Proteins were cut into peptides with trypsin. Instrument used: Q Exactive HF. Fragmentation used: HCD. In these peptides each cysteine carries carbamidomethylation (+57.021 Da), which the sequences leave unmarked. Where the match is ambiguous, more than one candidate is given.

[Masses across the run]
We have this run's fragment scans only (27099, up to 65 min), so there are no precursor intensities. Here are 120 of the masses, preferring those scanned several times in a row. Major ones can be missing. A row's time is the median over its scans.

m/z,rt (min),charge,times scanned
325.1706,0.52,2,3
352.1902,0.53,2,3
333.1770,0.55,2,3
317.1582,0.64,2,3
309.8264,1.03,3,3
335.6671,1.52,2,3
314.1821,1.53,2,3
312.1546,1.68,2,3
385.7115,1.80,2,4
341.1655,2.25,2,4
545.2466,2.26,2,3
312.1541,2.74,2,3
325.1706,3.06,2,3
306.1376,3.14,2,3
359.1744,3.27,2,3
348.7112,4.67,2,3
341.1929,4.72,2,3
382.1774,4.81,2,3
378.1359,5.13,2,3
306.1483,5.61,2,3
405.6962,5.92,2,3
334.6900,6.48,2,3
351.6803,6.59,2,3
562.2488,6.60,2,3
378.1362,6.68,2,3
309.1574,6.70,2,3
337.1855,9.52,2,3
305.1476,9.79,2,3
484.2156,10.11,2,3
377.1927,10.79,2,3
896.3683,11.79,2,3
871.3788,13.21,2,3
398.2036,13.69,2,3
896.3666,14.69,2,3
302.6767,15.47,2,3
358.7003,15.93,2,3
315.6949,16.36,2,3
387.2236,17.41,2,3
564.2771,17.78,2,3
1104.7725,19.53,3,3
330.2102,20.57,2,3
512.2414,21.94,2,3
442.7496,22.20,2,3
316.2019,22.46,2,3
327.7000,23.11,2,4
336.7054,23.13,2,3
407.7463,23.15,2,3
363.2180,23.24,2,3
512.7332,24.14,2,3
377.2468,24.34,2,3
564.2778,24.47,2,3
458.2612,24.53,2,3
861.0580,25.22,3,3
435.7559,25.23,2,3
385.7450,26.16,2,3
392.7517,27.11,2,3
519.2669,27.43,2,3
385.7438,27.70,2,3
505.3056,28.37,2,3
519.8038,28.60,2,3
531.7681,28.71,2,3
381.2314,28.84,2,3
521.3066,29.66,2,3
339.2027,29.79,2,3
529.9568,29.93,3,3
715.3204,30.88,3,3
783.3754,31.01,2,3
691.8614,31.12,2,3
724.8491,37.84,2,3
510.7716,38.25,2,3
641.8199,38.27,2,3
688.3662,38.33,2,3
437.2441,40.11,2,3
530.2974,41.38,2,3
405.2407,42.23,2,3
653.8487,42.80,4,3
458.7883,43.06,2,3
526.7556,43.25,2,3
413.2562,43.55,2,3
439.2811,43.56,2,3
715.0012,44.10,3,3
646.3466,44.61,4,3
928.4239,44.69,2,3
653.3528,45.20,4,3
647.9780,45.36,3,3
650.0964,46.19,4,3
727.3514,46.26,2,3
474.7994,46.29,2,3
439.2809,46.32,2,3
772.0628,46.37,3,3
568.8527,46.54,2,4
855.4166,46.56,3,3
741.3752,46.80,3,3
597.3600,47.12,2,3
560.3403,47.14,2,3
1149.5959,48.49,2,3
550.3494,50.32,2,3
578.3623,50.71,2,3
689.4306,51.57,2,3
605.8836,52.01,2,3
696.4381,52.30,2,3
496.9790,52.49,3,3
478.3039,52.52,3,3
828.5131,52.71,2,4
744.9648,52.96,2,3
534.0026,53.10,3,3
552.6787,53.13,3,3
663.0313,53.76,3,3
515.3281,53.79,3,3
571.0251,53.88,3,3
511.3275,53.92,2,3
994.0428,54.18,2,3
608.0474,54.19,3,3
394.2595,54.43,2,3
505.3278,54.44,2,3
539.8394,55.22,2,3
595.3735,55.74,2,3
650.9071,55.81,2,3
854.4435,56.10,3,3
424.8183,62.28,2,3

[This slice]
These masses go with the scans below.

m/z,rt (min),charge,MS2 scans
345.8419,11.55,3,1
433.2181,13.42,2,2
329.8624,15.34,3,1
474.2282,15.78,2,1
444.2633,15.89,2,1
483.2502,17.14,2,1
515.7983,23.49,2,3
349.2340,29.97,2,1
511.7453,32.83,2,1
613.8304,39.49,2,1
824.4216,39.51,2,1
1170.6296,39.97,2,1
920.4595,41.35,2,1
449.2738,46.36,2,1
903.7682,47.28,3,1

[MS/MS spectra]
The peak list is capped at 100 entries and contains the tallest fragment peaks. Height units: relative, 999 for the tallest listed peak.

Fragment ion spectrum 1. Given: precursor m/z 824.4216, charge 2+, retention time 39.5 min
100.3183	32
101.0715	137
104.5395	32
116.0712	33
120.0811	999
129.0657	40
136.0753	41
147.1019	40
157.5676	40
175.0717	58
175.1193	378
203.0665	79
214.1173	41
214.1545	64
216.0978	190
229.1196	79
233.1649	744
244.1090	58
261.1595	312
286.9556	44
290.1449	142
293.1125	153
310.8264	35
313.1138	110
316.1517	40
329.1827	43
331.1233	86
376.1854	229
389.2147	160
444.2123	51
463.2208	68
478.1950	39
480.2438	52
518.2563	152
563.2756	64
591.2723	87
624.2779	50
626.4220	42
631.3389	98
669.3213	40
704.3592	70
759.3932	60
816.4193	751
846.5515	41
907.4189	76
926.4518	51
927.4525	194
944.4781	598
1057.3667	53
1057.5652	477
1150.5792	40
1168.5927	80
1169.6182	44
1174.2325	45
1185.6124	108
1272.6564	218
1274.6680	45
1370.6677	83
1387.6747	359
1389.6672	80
Fragment ions:
101.0715,imm(Q)
120.0811,imm(F)
175.0717,internal DS-CO
175.1193,y1
203.0665,internal DS
216.0978,internal SQ
229.1196,internal LD
233.1649,a2
261.1595,b2
290.1449,y2
313.1138,internal DSQ-H2O
316.1517,internal LDS
329.1827,internal SQL
331.1233,internal DSQ
376.1854,b3
389.2147,y3
463.2208,b4
518.2563,y4
591.2723,b5
631.3389,y5
704.3592,b6
759.3932,y6
816.4193,y7
926.4518,y8-H2O
927.4525,y8-NH3
944.4781,y8
1057.5652,y9
1168.5927,y10-NH3
1185.6124,y10
1272.6564,y11
1370.6677,y12-NH3
1387.6747,y12
Candidates, best first:
  FLDSQLQGQLEVDR (prob. 99%)

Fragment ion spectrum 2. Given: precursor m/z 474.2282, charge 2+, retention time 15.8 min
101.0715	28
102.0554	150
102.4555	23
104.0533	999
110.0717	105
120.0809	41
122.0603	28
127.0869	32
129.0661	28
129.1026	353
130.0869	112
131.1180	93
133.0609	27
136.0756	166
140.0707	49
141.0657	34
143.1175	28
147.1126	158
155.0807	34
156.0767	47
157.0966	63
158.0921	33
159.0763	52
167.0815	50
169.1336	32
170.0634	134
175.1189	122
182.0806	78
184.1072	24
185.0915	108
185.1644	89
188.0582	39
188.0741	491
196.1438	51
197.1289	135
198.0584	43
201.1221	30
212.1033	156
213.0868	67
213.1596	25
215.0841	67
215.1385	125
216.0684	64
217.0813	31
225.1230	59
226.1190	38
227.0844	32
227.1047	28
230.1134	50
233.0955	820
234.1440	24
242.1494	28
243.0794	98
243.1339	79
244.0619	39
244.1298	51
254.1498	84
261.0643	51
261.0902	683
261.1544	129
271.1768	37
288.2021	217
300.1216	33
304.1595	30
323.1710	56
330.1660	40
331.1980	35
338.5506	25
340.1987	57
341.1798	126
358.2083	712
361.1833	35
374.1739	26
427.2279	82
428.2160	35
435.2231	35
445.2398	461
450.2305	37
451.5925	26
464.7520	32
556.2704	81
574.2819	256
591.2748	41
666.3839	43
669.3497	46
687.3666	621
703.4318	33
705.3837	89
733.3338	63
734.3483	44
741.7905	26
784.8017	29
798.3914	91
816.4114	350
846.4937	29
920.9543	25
Fragment ions:
102.0554,imm(E)
104.0533,imm(M)
129.1026,y1-H2O
130.0869,y1-NH3
147.1126,y1
157.0966,internal SP-CO
167.0815,internal SP-H2O
184.1072,internal PN-CO
185.0915,internal SP
212.1033,internal PN
215.1385,internal EI-CO
217.0813,internal ES
225.1230,internal EI-H2O
233.0955,a2
243.0794,b2-H2O
243.1339,internal EI
244.1298,y2-NH3
261.0902,b2
261.1544,y2
330.1660,internal IES
340.1987,y3-H2O
341.1798,y3-NH3
358.2083,y3
374.1739,b3
427.2279,y4-H2O
428.2160,y4-NH3
445.2398,y4
556.2704,y5-H2O
574.2819,y5
669.3497,y6-H2O
687.3666,y6
798.3914,y7-H2O
816.4114,y7
Candidates, best first:
  MEIESPNK (prob. 99%)

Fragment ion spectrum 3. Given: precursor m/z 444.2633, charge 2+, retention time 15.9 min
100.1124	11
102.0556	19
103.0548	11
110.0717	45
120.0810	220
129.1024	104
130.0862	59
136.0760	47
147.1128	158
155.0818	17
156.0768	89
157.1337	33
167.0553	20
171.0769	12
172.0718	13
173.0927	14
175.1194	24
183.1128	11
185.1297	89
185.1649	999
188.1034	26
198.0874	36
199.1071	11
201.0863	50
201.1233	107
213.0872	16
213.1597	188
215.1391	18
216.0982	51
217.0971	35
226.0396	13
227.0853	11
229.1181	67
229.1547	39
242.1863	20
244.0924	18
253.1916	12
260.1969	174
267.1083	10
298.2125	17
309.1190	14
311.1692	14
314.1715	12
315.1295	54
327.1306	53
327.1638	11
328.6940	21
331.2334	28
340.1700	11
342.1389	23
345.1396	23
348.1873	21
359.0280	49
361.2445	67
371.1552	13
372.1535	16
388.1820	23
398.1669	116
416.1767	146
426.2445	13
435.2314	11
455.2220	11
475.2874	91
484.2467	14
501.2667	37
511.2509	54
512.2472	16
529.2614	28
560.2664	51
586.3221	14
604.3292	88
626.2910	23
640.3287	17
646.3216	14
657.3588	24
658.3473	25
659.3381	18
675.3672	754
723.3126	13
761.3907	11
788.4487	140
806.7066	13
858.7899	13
Fragment ions:
102.0556,imm(E)
129.1024,y1-H2O
130.0862,y1-NH3
147.1128,y1
157.1337,internal IA-CO
173.0927,internal AE-CO
185.1297,internal IA
185.1649,a2
188.1034,internal NT-CO
198.0874,internal NT-H2O
201.0863,internal AE
213.1597,b2
215.1391,internal TL
216.0982,internal NT
242.1863,y2-H2O
244.0924,internal EN
260.1969,y2
314.1715,internal IAE
315.1295,internal AEN
327.1306,internal ENT-H2O
345.1396,internal ENT
361.2445,y3
416.1767,internal AENT
475.2874,y4
586.3221,y5-H2O
604.3292,y5
657.3588,y6-H2O
675.3672,y6
788.4487,y7
Candidates, best first:
  VIAENTLK (prob. 99%)

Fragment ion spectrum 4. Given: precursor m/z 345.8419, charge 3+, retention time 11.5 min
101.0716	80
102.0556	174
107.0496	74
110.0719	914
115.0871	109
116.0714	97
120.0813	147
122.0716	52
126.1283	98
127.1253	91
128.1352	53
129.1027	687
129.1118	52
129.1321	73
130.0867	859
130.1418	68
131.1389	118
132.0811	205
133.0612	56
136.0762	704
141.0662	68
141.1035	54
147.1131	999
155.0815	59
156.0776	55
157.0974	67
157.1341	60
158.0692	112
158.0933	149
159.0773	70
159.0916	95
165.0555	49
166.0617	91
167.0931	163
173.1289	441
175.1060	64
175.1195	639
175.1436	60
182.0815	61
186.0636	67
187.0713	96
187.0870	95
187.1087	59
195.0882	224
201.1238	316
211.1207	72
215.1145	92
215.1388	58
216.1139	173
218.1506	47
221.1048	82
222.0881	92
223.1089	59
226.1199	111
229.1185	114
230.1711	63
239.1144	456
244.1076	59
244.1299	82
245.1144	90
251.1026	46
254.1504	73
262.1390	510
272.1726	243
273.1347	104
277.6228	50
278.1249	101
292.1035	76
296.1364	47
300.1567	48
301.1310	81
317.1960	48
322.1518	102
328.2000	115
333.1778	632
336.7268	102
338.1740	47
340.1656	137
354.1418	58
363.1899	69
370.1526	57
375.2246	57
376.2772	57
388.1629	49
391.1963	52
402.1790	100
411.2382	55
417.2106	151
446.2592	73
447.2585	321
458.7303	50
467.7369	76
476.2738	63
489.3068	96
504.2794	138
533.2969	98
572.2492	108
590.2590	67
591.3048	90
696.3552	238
Fragment ions:
110.0719,imm(H)
129.1027,y1-H2O
130.0867,y1-NH3
136.0762,imm(Y)
147.1131,y1
159.0773,internal AD-CO
167.0931,y3++
173.1289,internal SI-CO
175.1060,a2
187.0713,internal AD
201.1238,internal SI
211.1207,internal TH-CO
221.1048,internal TH-H2O
223.1089,internal YS-CO
239.1144,internal TH
244.1299,y2-H2O
245.1144,y2-NH3
251.1026,internal YS
262.1390,y2
273.1347,internal HY-CO
300.1567,internal IAD
301.1310,internal HY
322.1518,b3-H2O
333.1778,y3
340.1656,b3
370.1526,internal HYS-H2O
388.1629,internal HYS
402.1790,internal THY
417.2106,y7++
446.2592,y4
458.7303,y8-H2O++
467.7369,y8++
533.2969,y5
572.2492,b5-H2O
590.2590,b5
696.3552,y6
Candidates, best first:
  TTHYSIADK (prob. 99%)

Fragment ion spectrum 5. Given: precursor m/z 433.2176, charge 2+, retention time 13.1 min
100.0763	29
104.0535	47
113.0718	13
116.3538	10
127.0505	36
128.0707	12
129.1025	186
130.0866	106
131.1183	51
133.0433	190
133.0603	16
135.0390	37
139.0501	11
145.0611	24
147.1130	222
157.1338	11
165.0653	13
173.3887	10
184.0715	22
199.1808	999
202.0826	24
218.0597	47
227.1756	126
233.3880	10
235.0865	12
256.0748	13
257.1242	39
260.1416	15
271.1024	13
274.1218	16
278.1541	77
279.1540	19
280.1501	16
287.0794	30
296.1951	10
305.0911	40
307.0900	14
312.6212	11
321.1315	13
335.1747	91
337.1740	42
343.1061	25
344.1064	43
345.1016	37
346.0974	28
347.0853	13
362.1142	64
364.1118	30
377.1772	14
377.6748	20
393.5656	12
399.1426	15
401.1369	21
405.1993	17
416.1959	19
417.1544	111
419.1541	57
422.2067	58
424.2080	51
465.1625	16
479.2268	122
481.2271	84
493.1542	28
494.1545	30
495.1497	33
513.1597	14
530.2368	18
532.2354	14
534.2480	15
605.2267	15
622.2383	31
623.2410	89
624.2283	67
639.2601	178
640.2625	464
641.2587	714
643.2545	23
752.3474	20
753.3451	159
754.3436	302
Fragment ions:
104.0535,imm(M)
129.1025,y1-H2O
130.0866,y1-NH3
133.0433,imm(C(cam))
147.1130,y1
184.0715,internal GSG-H2O
199.1808,a2
202.0826,internal GSG
227.1756,b2
260.1416,y2-H2O
278.1541,y2
287.0794,internal CGS-H2O
305.0911,internal CGS
335.1747,y3
362.1142,internal CGSG
422.2067,y4
424.2080,precursor-H2O++
479.2268,y5
622.2383,y6-NH3
639.2601,y6
752.3474,y7
Candidates, best first:
  IICGSGMK (prob. 99%)

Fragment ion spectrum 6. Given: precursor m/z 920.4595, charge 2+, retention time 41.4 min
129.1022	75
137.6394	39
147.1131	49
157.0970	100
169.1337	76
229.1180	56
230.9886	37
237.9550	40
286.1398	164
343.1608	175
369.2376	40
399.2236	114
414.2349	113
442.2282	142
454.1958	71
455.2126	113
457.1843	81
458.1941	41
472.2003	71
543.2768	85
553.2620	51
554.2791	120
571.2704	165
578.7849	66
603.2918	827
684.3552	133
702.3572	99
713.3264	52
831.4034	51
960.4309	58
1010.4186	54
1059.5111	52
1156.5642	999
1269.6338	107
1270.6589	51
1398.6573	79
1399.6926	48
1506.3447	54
Fragment ions:
129.1022,y1-H2O
147.1131,y1
157.0970,internal GV
229.1180,internal DL
286.1398,b3
343.1608,b4
399.2236,internal LGVE
414.2349,a5
442.2282,b5
455.2126,internal PVEE
457.1843,internal PCAQ
543.2768,a6
553.2620,b6-H2O
554.2791,internal PVEEV
571.2704,b6
578.7849,y10++
603.2918,y5
684.3552,b7
702.3572,y6
831.4034,y7
1059.5111,y9
1156.5642,y10
Candidates, best first:
  GDLGVEIPVEEVPCAQK (prob. 99%)

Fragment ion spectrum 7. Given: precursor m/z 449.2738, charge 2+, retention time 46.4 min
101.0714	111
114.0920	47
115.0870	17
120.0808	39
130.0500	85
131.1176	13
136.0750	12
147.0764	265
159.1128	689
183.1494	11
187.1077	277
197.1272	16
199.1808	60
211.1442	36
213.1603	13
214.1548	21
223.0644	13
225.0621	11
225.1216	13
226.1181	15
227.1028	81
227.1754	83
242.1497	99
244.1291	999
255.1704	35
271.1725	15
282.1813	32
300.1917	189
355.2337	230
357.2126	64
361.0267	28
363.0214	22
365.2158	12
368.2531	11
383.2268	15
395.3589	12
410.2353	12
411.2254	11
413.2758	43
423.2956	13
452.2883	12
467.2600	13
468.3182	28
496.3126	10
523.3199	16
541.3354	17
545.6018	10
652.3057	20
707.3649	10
Fragment ions:
101.0714,imm(Q)
130.0500,y1-NH3
147.0764,y1
159.1128,a2
183.1494,internal LP-CO
187.1077,b2
199.1808,internal LL-CO
211.1442,internal LP
213.1603,internal VL
214.1548,internal LQ-CO
226.1181,y2-H2O
227.1028,y2-NH3
227.1754,internal LL
242.1497,internal LQ
244.1291,y2
282.1813,b3-H2O
300.1917,b3
355.2337,internal LLQ
357.2126,y3
413.2758,b4
452.2883,internal LQLP
467.2600,y4-H2O
468.3182,internal LLQL
523.3199,b5-H2O
541.3354,b5
Candidates, best first:
  SVLLQLPQ (prob. 99%)

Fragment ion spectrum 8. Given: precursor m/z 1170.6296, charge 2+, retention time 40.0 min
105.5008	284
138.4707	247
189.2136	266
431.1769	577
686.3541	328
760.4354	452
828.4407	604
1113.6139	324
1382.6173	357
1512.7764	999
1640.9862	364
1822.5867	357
Fragment ions:
431.1769,b4
760.4354,y7
828.4407,b8
1512.7764,y14
Candidates, best first:
  VSEDIGKVPVQVEEAPGFVVNK (prob. 60%)

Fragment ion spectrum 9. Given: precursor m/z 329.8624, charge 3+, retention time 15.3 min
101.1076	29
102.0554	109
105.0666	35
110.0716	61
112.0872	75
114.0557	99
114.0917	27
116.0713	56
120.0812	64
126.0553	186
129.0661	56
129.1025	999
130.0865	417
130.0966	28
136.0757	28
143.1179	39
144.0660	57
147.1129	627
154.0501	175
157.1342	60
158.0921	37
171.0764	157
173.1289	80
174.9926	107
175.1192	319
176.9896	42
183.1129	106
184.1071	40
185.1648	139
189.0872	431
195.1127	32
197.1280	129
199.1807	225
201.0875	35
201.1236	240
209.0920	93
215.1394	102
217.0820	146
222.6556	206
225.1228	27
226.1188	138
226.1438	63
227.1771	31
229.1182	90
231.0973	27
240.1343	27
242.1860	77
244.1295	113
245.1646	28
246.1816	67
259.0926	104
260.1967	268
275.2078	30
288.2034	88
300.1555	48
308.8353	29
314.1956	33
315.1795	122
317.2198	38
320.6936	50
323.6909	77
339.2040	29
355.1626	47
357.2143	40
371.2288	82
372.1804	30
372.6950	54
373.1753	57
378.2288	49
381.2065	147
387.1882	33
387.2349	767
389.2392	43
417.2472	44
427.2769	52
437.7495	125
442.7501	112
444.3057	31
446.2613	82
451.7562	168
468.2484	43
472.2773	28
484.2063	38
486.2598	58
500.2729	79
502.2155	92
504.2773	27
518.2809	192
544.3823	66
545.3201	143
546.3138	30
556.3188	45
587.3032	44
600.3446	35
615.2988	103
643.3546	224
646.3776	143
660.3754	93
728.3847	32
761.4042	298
Fragment ions:
101.1076,imm(K)
102.0554,imm(E)
129.1025,y1-H2O
130.0865,y1-NH3
147.1129,y1
215.1394,a2
225.1228,b2-H2O
242.1860,y2-H2O
260.1967,y2
371.2288,b3
437.7495,y7++
468.2484,b4-H2O
486.2598,b4
587.3032,a5
615.2988,b5
728.3847,b6
Candidates, best first:
  LEKDEIIK (prob. 98%)

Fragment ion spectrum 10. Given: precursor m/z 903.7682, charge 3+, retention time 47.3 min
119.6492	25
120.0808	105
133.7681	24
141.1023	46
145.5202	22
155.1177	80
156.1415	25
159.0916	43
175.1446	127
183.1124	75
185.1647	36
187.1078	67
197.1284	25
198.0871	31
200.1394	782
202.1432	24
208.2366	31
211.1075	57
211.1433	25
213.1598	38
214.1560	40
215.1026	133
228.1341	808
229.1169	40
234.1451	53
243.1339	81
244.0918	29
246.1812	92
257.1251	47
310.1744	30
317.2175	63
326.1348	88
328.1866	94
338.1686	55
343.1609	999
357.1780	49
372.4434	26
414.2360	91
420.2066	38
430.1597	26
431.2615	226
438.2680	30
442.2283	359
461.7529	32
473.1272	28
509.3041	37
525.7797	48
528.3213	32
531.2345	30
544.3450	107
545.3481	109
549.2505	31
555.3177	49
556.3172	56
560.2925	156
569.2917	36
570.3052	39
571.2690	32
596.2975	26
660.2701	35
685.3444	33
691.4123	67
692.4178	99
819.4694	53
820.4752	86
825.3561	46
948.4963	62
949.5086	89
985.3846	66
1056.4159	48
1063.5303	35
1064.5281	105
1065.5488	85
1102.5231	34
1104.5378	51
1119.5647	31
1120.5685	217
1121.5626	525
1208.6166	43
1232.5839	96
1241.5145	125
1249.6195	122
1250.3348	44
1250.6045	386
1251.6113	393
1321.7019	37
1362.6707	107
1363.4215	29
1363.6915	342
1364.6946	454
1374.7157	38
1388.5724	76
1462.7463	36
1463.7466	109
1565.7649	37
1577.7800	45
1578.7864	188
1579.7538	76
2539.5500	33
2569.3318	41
Fragment ions:
120.0808,imm(F)
211.1433,b2
234.1451,y2
420.2066,y4
531.2345,y5-H2O
549.2505,y5
660.2701,y6-H2O
825.3561,y7
985.3846,y8
1056.4159,y9
1119.5647,b12-H2O
1120.5685,b12-NH3
1208.6166,b13
1241.5145,y11
1321.7019,b14
1388.5724,y12
Candidates, best first:
  IPIAGVAGDQQSALFGQACFEEGESK (prob. 90%)

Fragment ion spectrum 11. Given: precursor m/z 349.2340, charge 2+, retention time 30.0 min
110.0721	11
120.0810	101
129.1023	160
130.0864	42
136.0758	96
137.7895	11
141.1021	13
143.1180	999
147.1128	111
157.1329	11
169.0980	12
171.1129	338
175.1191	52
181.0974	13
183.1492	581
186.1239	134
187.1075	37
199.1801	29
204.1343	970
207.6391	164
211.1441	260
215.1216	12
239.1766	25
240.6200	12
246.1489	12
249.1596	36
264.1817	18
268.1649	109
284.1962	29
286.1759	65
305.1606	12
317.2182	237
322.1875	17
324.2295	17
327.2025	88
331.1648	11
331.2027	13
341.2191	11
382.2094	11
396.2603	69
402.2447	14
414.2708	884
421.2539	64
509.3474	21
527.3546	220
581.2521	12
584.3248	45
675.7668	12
Fragment ions:
129.1023,y1-H2O
130.0864,y1-NH3
143.1180,a2
147.1128,y1
171.1129,b2
183.1492,internal IP-CO
186.1239,y2-H2O
187.1075,y2-NH3
204.1343,y2
207.6391,y4++
211.1441,internal IP
264.1817,y5++
268.1649,internal PIG
284.1962,b3
317.2182,y3
324.2295,internal LIP
396.2603,y4-H2O
414.2708,y4
527.3546,y5
Candidates, best first:
  GLIPIGK (prob. 75%)

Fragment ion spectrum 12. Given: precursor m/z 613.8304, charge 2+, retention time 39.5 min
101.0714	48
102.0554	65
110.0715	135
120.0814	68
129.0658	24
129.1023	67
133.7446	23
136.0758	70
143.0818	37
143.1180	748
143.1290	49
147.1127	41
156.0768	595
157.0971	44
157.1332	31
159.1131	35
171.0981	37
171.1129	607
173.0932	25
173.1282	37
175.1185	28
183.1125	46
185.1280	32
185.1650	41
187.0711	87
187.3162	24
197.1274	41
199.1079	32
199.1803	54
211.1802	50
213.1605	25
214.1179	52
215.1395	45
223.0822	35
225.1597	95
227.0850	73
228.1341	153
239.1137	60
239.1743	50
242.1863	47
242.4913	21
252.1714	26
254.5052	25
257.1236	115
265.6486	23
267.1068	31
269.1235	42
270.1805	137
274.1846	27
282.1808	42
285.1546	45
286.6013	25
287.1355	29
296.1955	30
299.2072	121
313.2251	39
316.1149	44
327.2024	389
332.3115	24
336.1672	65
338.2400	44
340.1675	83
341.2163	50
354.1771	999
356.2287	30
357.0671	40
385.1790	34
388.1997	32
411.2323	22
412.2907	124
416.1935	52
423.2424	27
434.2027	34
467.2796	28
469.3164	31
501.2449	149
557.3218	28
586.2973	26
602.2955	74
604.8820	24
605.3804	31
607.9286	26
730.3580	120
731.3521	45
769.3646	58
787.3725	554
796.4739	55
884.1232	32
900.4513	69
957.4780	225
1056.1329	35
Fragment ions:
101.0714,internal GA-CO
110.0715,imm(H)
120.0814,imm(F)
129.0658,internal GA
129.1023,internal VG-CO
143.1180,a2
156.0768,y1
157.0971,internal VG
171.1129,b2
173.0932,internal AT
185.1650,internal IV-CO
199.1079,internal PT
213.1605,internal IV
228.1341,internal GIG
239.1137,y2-H2O
242.1863,a3
252.1714,b3-H2O
257.1236,y2
270.1805,b3
285.1546,internal GIGG
287.1355,internal GGAT
299.2072,a4
327.2024,b4
336.1672,y3-H2O
354.1771,y3
501.2449,y4
602.2955,y5
730.3580,y7
769.3646,y8-H2O
787.3725,y8
900.4513,y9
957.4780,y10
Candidates, best first:
  GIVGIGGATFPTH (prob. 99%)

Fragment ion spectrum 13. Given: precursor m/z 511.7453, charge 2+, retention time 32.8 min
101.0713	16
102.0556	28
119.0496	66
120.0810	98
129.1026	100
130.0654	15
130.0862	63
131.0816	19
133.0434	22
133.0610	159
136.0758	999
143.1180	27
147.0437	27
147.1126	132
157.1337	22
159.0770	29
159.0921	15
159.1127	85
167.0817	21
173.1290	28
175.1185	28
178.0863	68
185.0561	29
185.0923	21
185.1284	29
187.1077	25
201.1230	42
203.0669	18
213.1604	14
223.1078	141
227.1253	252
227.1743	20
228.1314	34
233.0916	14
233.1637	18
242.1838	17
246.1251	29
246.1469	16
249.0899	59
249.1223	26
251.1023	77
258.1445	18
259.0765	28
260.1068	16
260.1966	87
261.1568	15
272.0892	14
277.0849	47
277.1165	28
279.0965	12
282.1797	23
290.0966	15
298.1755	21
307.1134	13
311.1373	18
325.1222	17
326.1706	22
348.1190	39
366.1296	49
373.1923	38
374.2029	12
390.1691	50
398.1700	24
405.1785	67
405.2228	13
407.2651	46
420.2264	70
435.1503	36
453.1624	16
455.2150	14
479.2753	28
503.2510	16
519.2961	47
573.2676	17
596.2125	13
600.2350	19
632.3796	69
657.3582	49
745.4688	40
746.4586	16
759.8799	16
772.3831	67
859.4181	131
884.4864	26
Fragment ions:
120.0810,imm(F)
129.1026,y1-H2O
130.0862,y1-NH3
136.0758,imm(Y)
147.1126,y1
185.0561,internal SD-H2O
203.0669,internal SD
223.1078,a2
233.0916,b2-H2O
242.1838,y2-H2O
251.1023,b2
260.1966,y2
272.0892,internal SDS-H2O
290.0966,internal SDS
311.1373,internal YF
348.1190,b3-H2O
366.1296,b3
398.1700,internal SYF
407.2651,y3
435.1503,b4-H2O
453.1624,b4
657.3582,y5
772.3831,y6
859.4181,y7
Candidates, best first:
  YSDSYFLK (prob. 99%)

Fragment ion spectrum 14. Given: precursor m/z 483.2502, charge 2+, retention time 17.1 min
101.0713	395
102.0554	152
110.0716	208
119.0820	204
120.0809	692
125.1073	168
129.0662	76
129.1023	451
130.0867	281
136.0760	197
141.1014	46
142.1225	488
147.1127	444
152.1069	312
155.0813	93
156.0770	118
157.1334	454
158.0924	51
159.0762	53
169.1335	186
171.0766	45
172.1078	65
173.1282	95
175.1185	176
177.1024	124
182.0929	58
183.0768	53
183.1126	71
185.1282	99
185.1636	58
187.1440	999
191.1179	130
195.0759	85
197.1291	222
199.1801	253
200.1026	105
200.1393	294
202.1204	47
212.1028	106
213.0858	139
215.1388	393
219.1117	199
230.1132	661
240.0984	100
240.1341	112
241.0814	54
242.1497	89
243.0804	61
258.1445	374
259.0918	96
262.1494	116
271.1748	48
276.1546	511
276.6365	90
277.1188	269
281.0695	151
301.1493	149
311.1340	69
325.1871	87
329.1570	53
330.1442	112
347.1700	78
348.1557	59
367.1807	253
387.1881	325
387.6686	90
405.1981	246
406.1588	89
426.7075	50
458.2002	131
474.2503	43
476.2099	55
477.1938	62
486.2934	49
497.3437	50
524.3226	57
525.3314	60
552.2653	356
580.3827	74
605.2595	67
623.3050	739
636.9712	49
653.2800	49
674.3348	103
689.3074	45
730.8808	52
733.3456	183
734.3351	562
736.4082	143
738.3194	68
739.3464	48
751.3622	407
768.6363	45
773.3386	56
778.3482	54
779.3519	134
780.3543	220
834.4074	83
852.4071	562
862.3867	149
Fragment ions:
101.0713,imm(Q)
102.0554,imm(E)
120.0809,imm(F)
129.1023,y1-H2O
130.0867,y1-NH3
147.1127,y1
172.1078,internal QA-CO
187.1440,a2
191.1179,internal AF-CO
197.1291,b2-H2O
200.1026,internal QA
202.1204,internal TQ-CO
212.1028,internal TQ-H2O
215.1388,b2
219.1117,internal AF
230.1132,internal TQ
241.0814,internal EE-H2O
258.1445,y2-H2O
259.0918,internal EE
276.1546,y2
276.6365,y4++
277.1188,internal FE
301.1493,internal TQA
325.1871,b3-H2O
330.1442,internal AFE-H2O
347.1700,internal QAF
348.1557,internal AFE
367.1807,y6-H2O++
387.1881,y3-H2O
405.1981,y3
406.1588,internal FEE
426.7075,y7++
476.2099,internal QAFE
477.1938,internal AFEE
552.2653,y4
623.3050,y5
733.3456,y6-H2O
734.3351,y6-NH3
751.3622,y6
852.4071,y7
Candidates, best first:
  LTQAFEEK (prob. 99%)

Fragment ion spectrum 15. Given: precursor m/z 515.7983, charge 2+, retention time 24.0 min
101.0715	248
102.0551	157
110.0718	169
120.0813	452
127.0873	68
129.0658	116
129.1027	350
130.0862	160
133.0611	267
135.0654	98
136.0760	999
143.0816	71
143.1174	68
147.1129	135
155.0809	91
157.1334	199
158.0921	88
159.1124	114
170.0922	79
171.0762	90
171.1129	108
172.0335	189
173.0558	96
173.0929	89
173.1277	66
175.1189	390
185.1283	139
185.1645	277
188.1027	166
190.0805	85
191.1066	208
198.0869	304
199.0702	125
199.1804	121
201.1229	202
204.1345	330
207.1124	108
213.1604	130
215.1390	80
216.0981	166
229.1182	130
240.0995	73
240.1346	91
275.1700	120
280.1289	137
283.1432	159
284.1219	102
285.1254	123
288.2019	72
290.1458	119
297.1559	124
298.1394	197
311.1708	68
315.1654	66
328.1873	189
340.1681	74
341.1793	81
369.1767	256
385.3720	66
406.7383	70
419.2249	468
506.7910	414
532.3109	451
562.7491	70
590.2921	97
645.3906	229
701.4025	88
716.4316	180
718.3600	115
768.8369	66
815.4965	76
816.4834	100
Fragment ions:
101.0715,a1
129.1027,y1-H2O
130.0862,y1-NH3
147.1129,y1
188.1027,a2
198.0869,b2-H2O
199.0702,b2-NH3
204.1345,y2
216.0981,b2
275.1700,y3
297.1559,b3-H2O
298.1394,b3-NH3
315.1654,b3
369.1767,b4-NH3
419.2249,y5
506.7910,precursor-H2O++
532.3109,y6
645.3906,y7
716.4316,y8
815.4965,y9
Candidates, best first:
  QSVAILGSAGK (prob. 99%)

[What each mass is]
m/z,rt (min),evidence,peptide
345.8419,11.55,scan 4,TTHYSIADK
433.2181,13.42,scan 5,IICGSGMK
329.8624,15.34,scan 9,LEKDEIIK
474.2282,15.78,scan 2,MEIESPNK
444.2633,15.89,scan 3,VIAENTLK
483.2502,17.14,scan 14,LTQAFEEK
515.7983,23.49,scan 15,QSVAILGSAGK
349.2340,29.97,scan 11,GLIPIGK (uncertain)
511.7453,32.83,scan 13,YSDSYFLK
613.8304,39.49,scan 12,GIVGIGGATFPTH
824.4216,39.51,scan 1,FLDSQLQGQLEVDR
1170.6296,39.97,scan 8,VSEDIGKVPVQVEEAPGFVVNK (uncertain)
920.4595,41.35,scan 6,GDLGVEIPVEEVPCAQK
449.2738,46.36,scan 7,SVLLQLPQ
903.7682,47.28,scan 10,IPIAGVAGDQQSALFGQACFEEGESK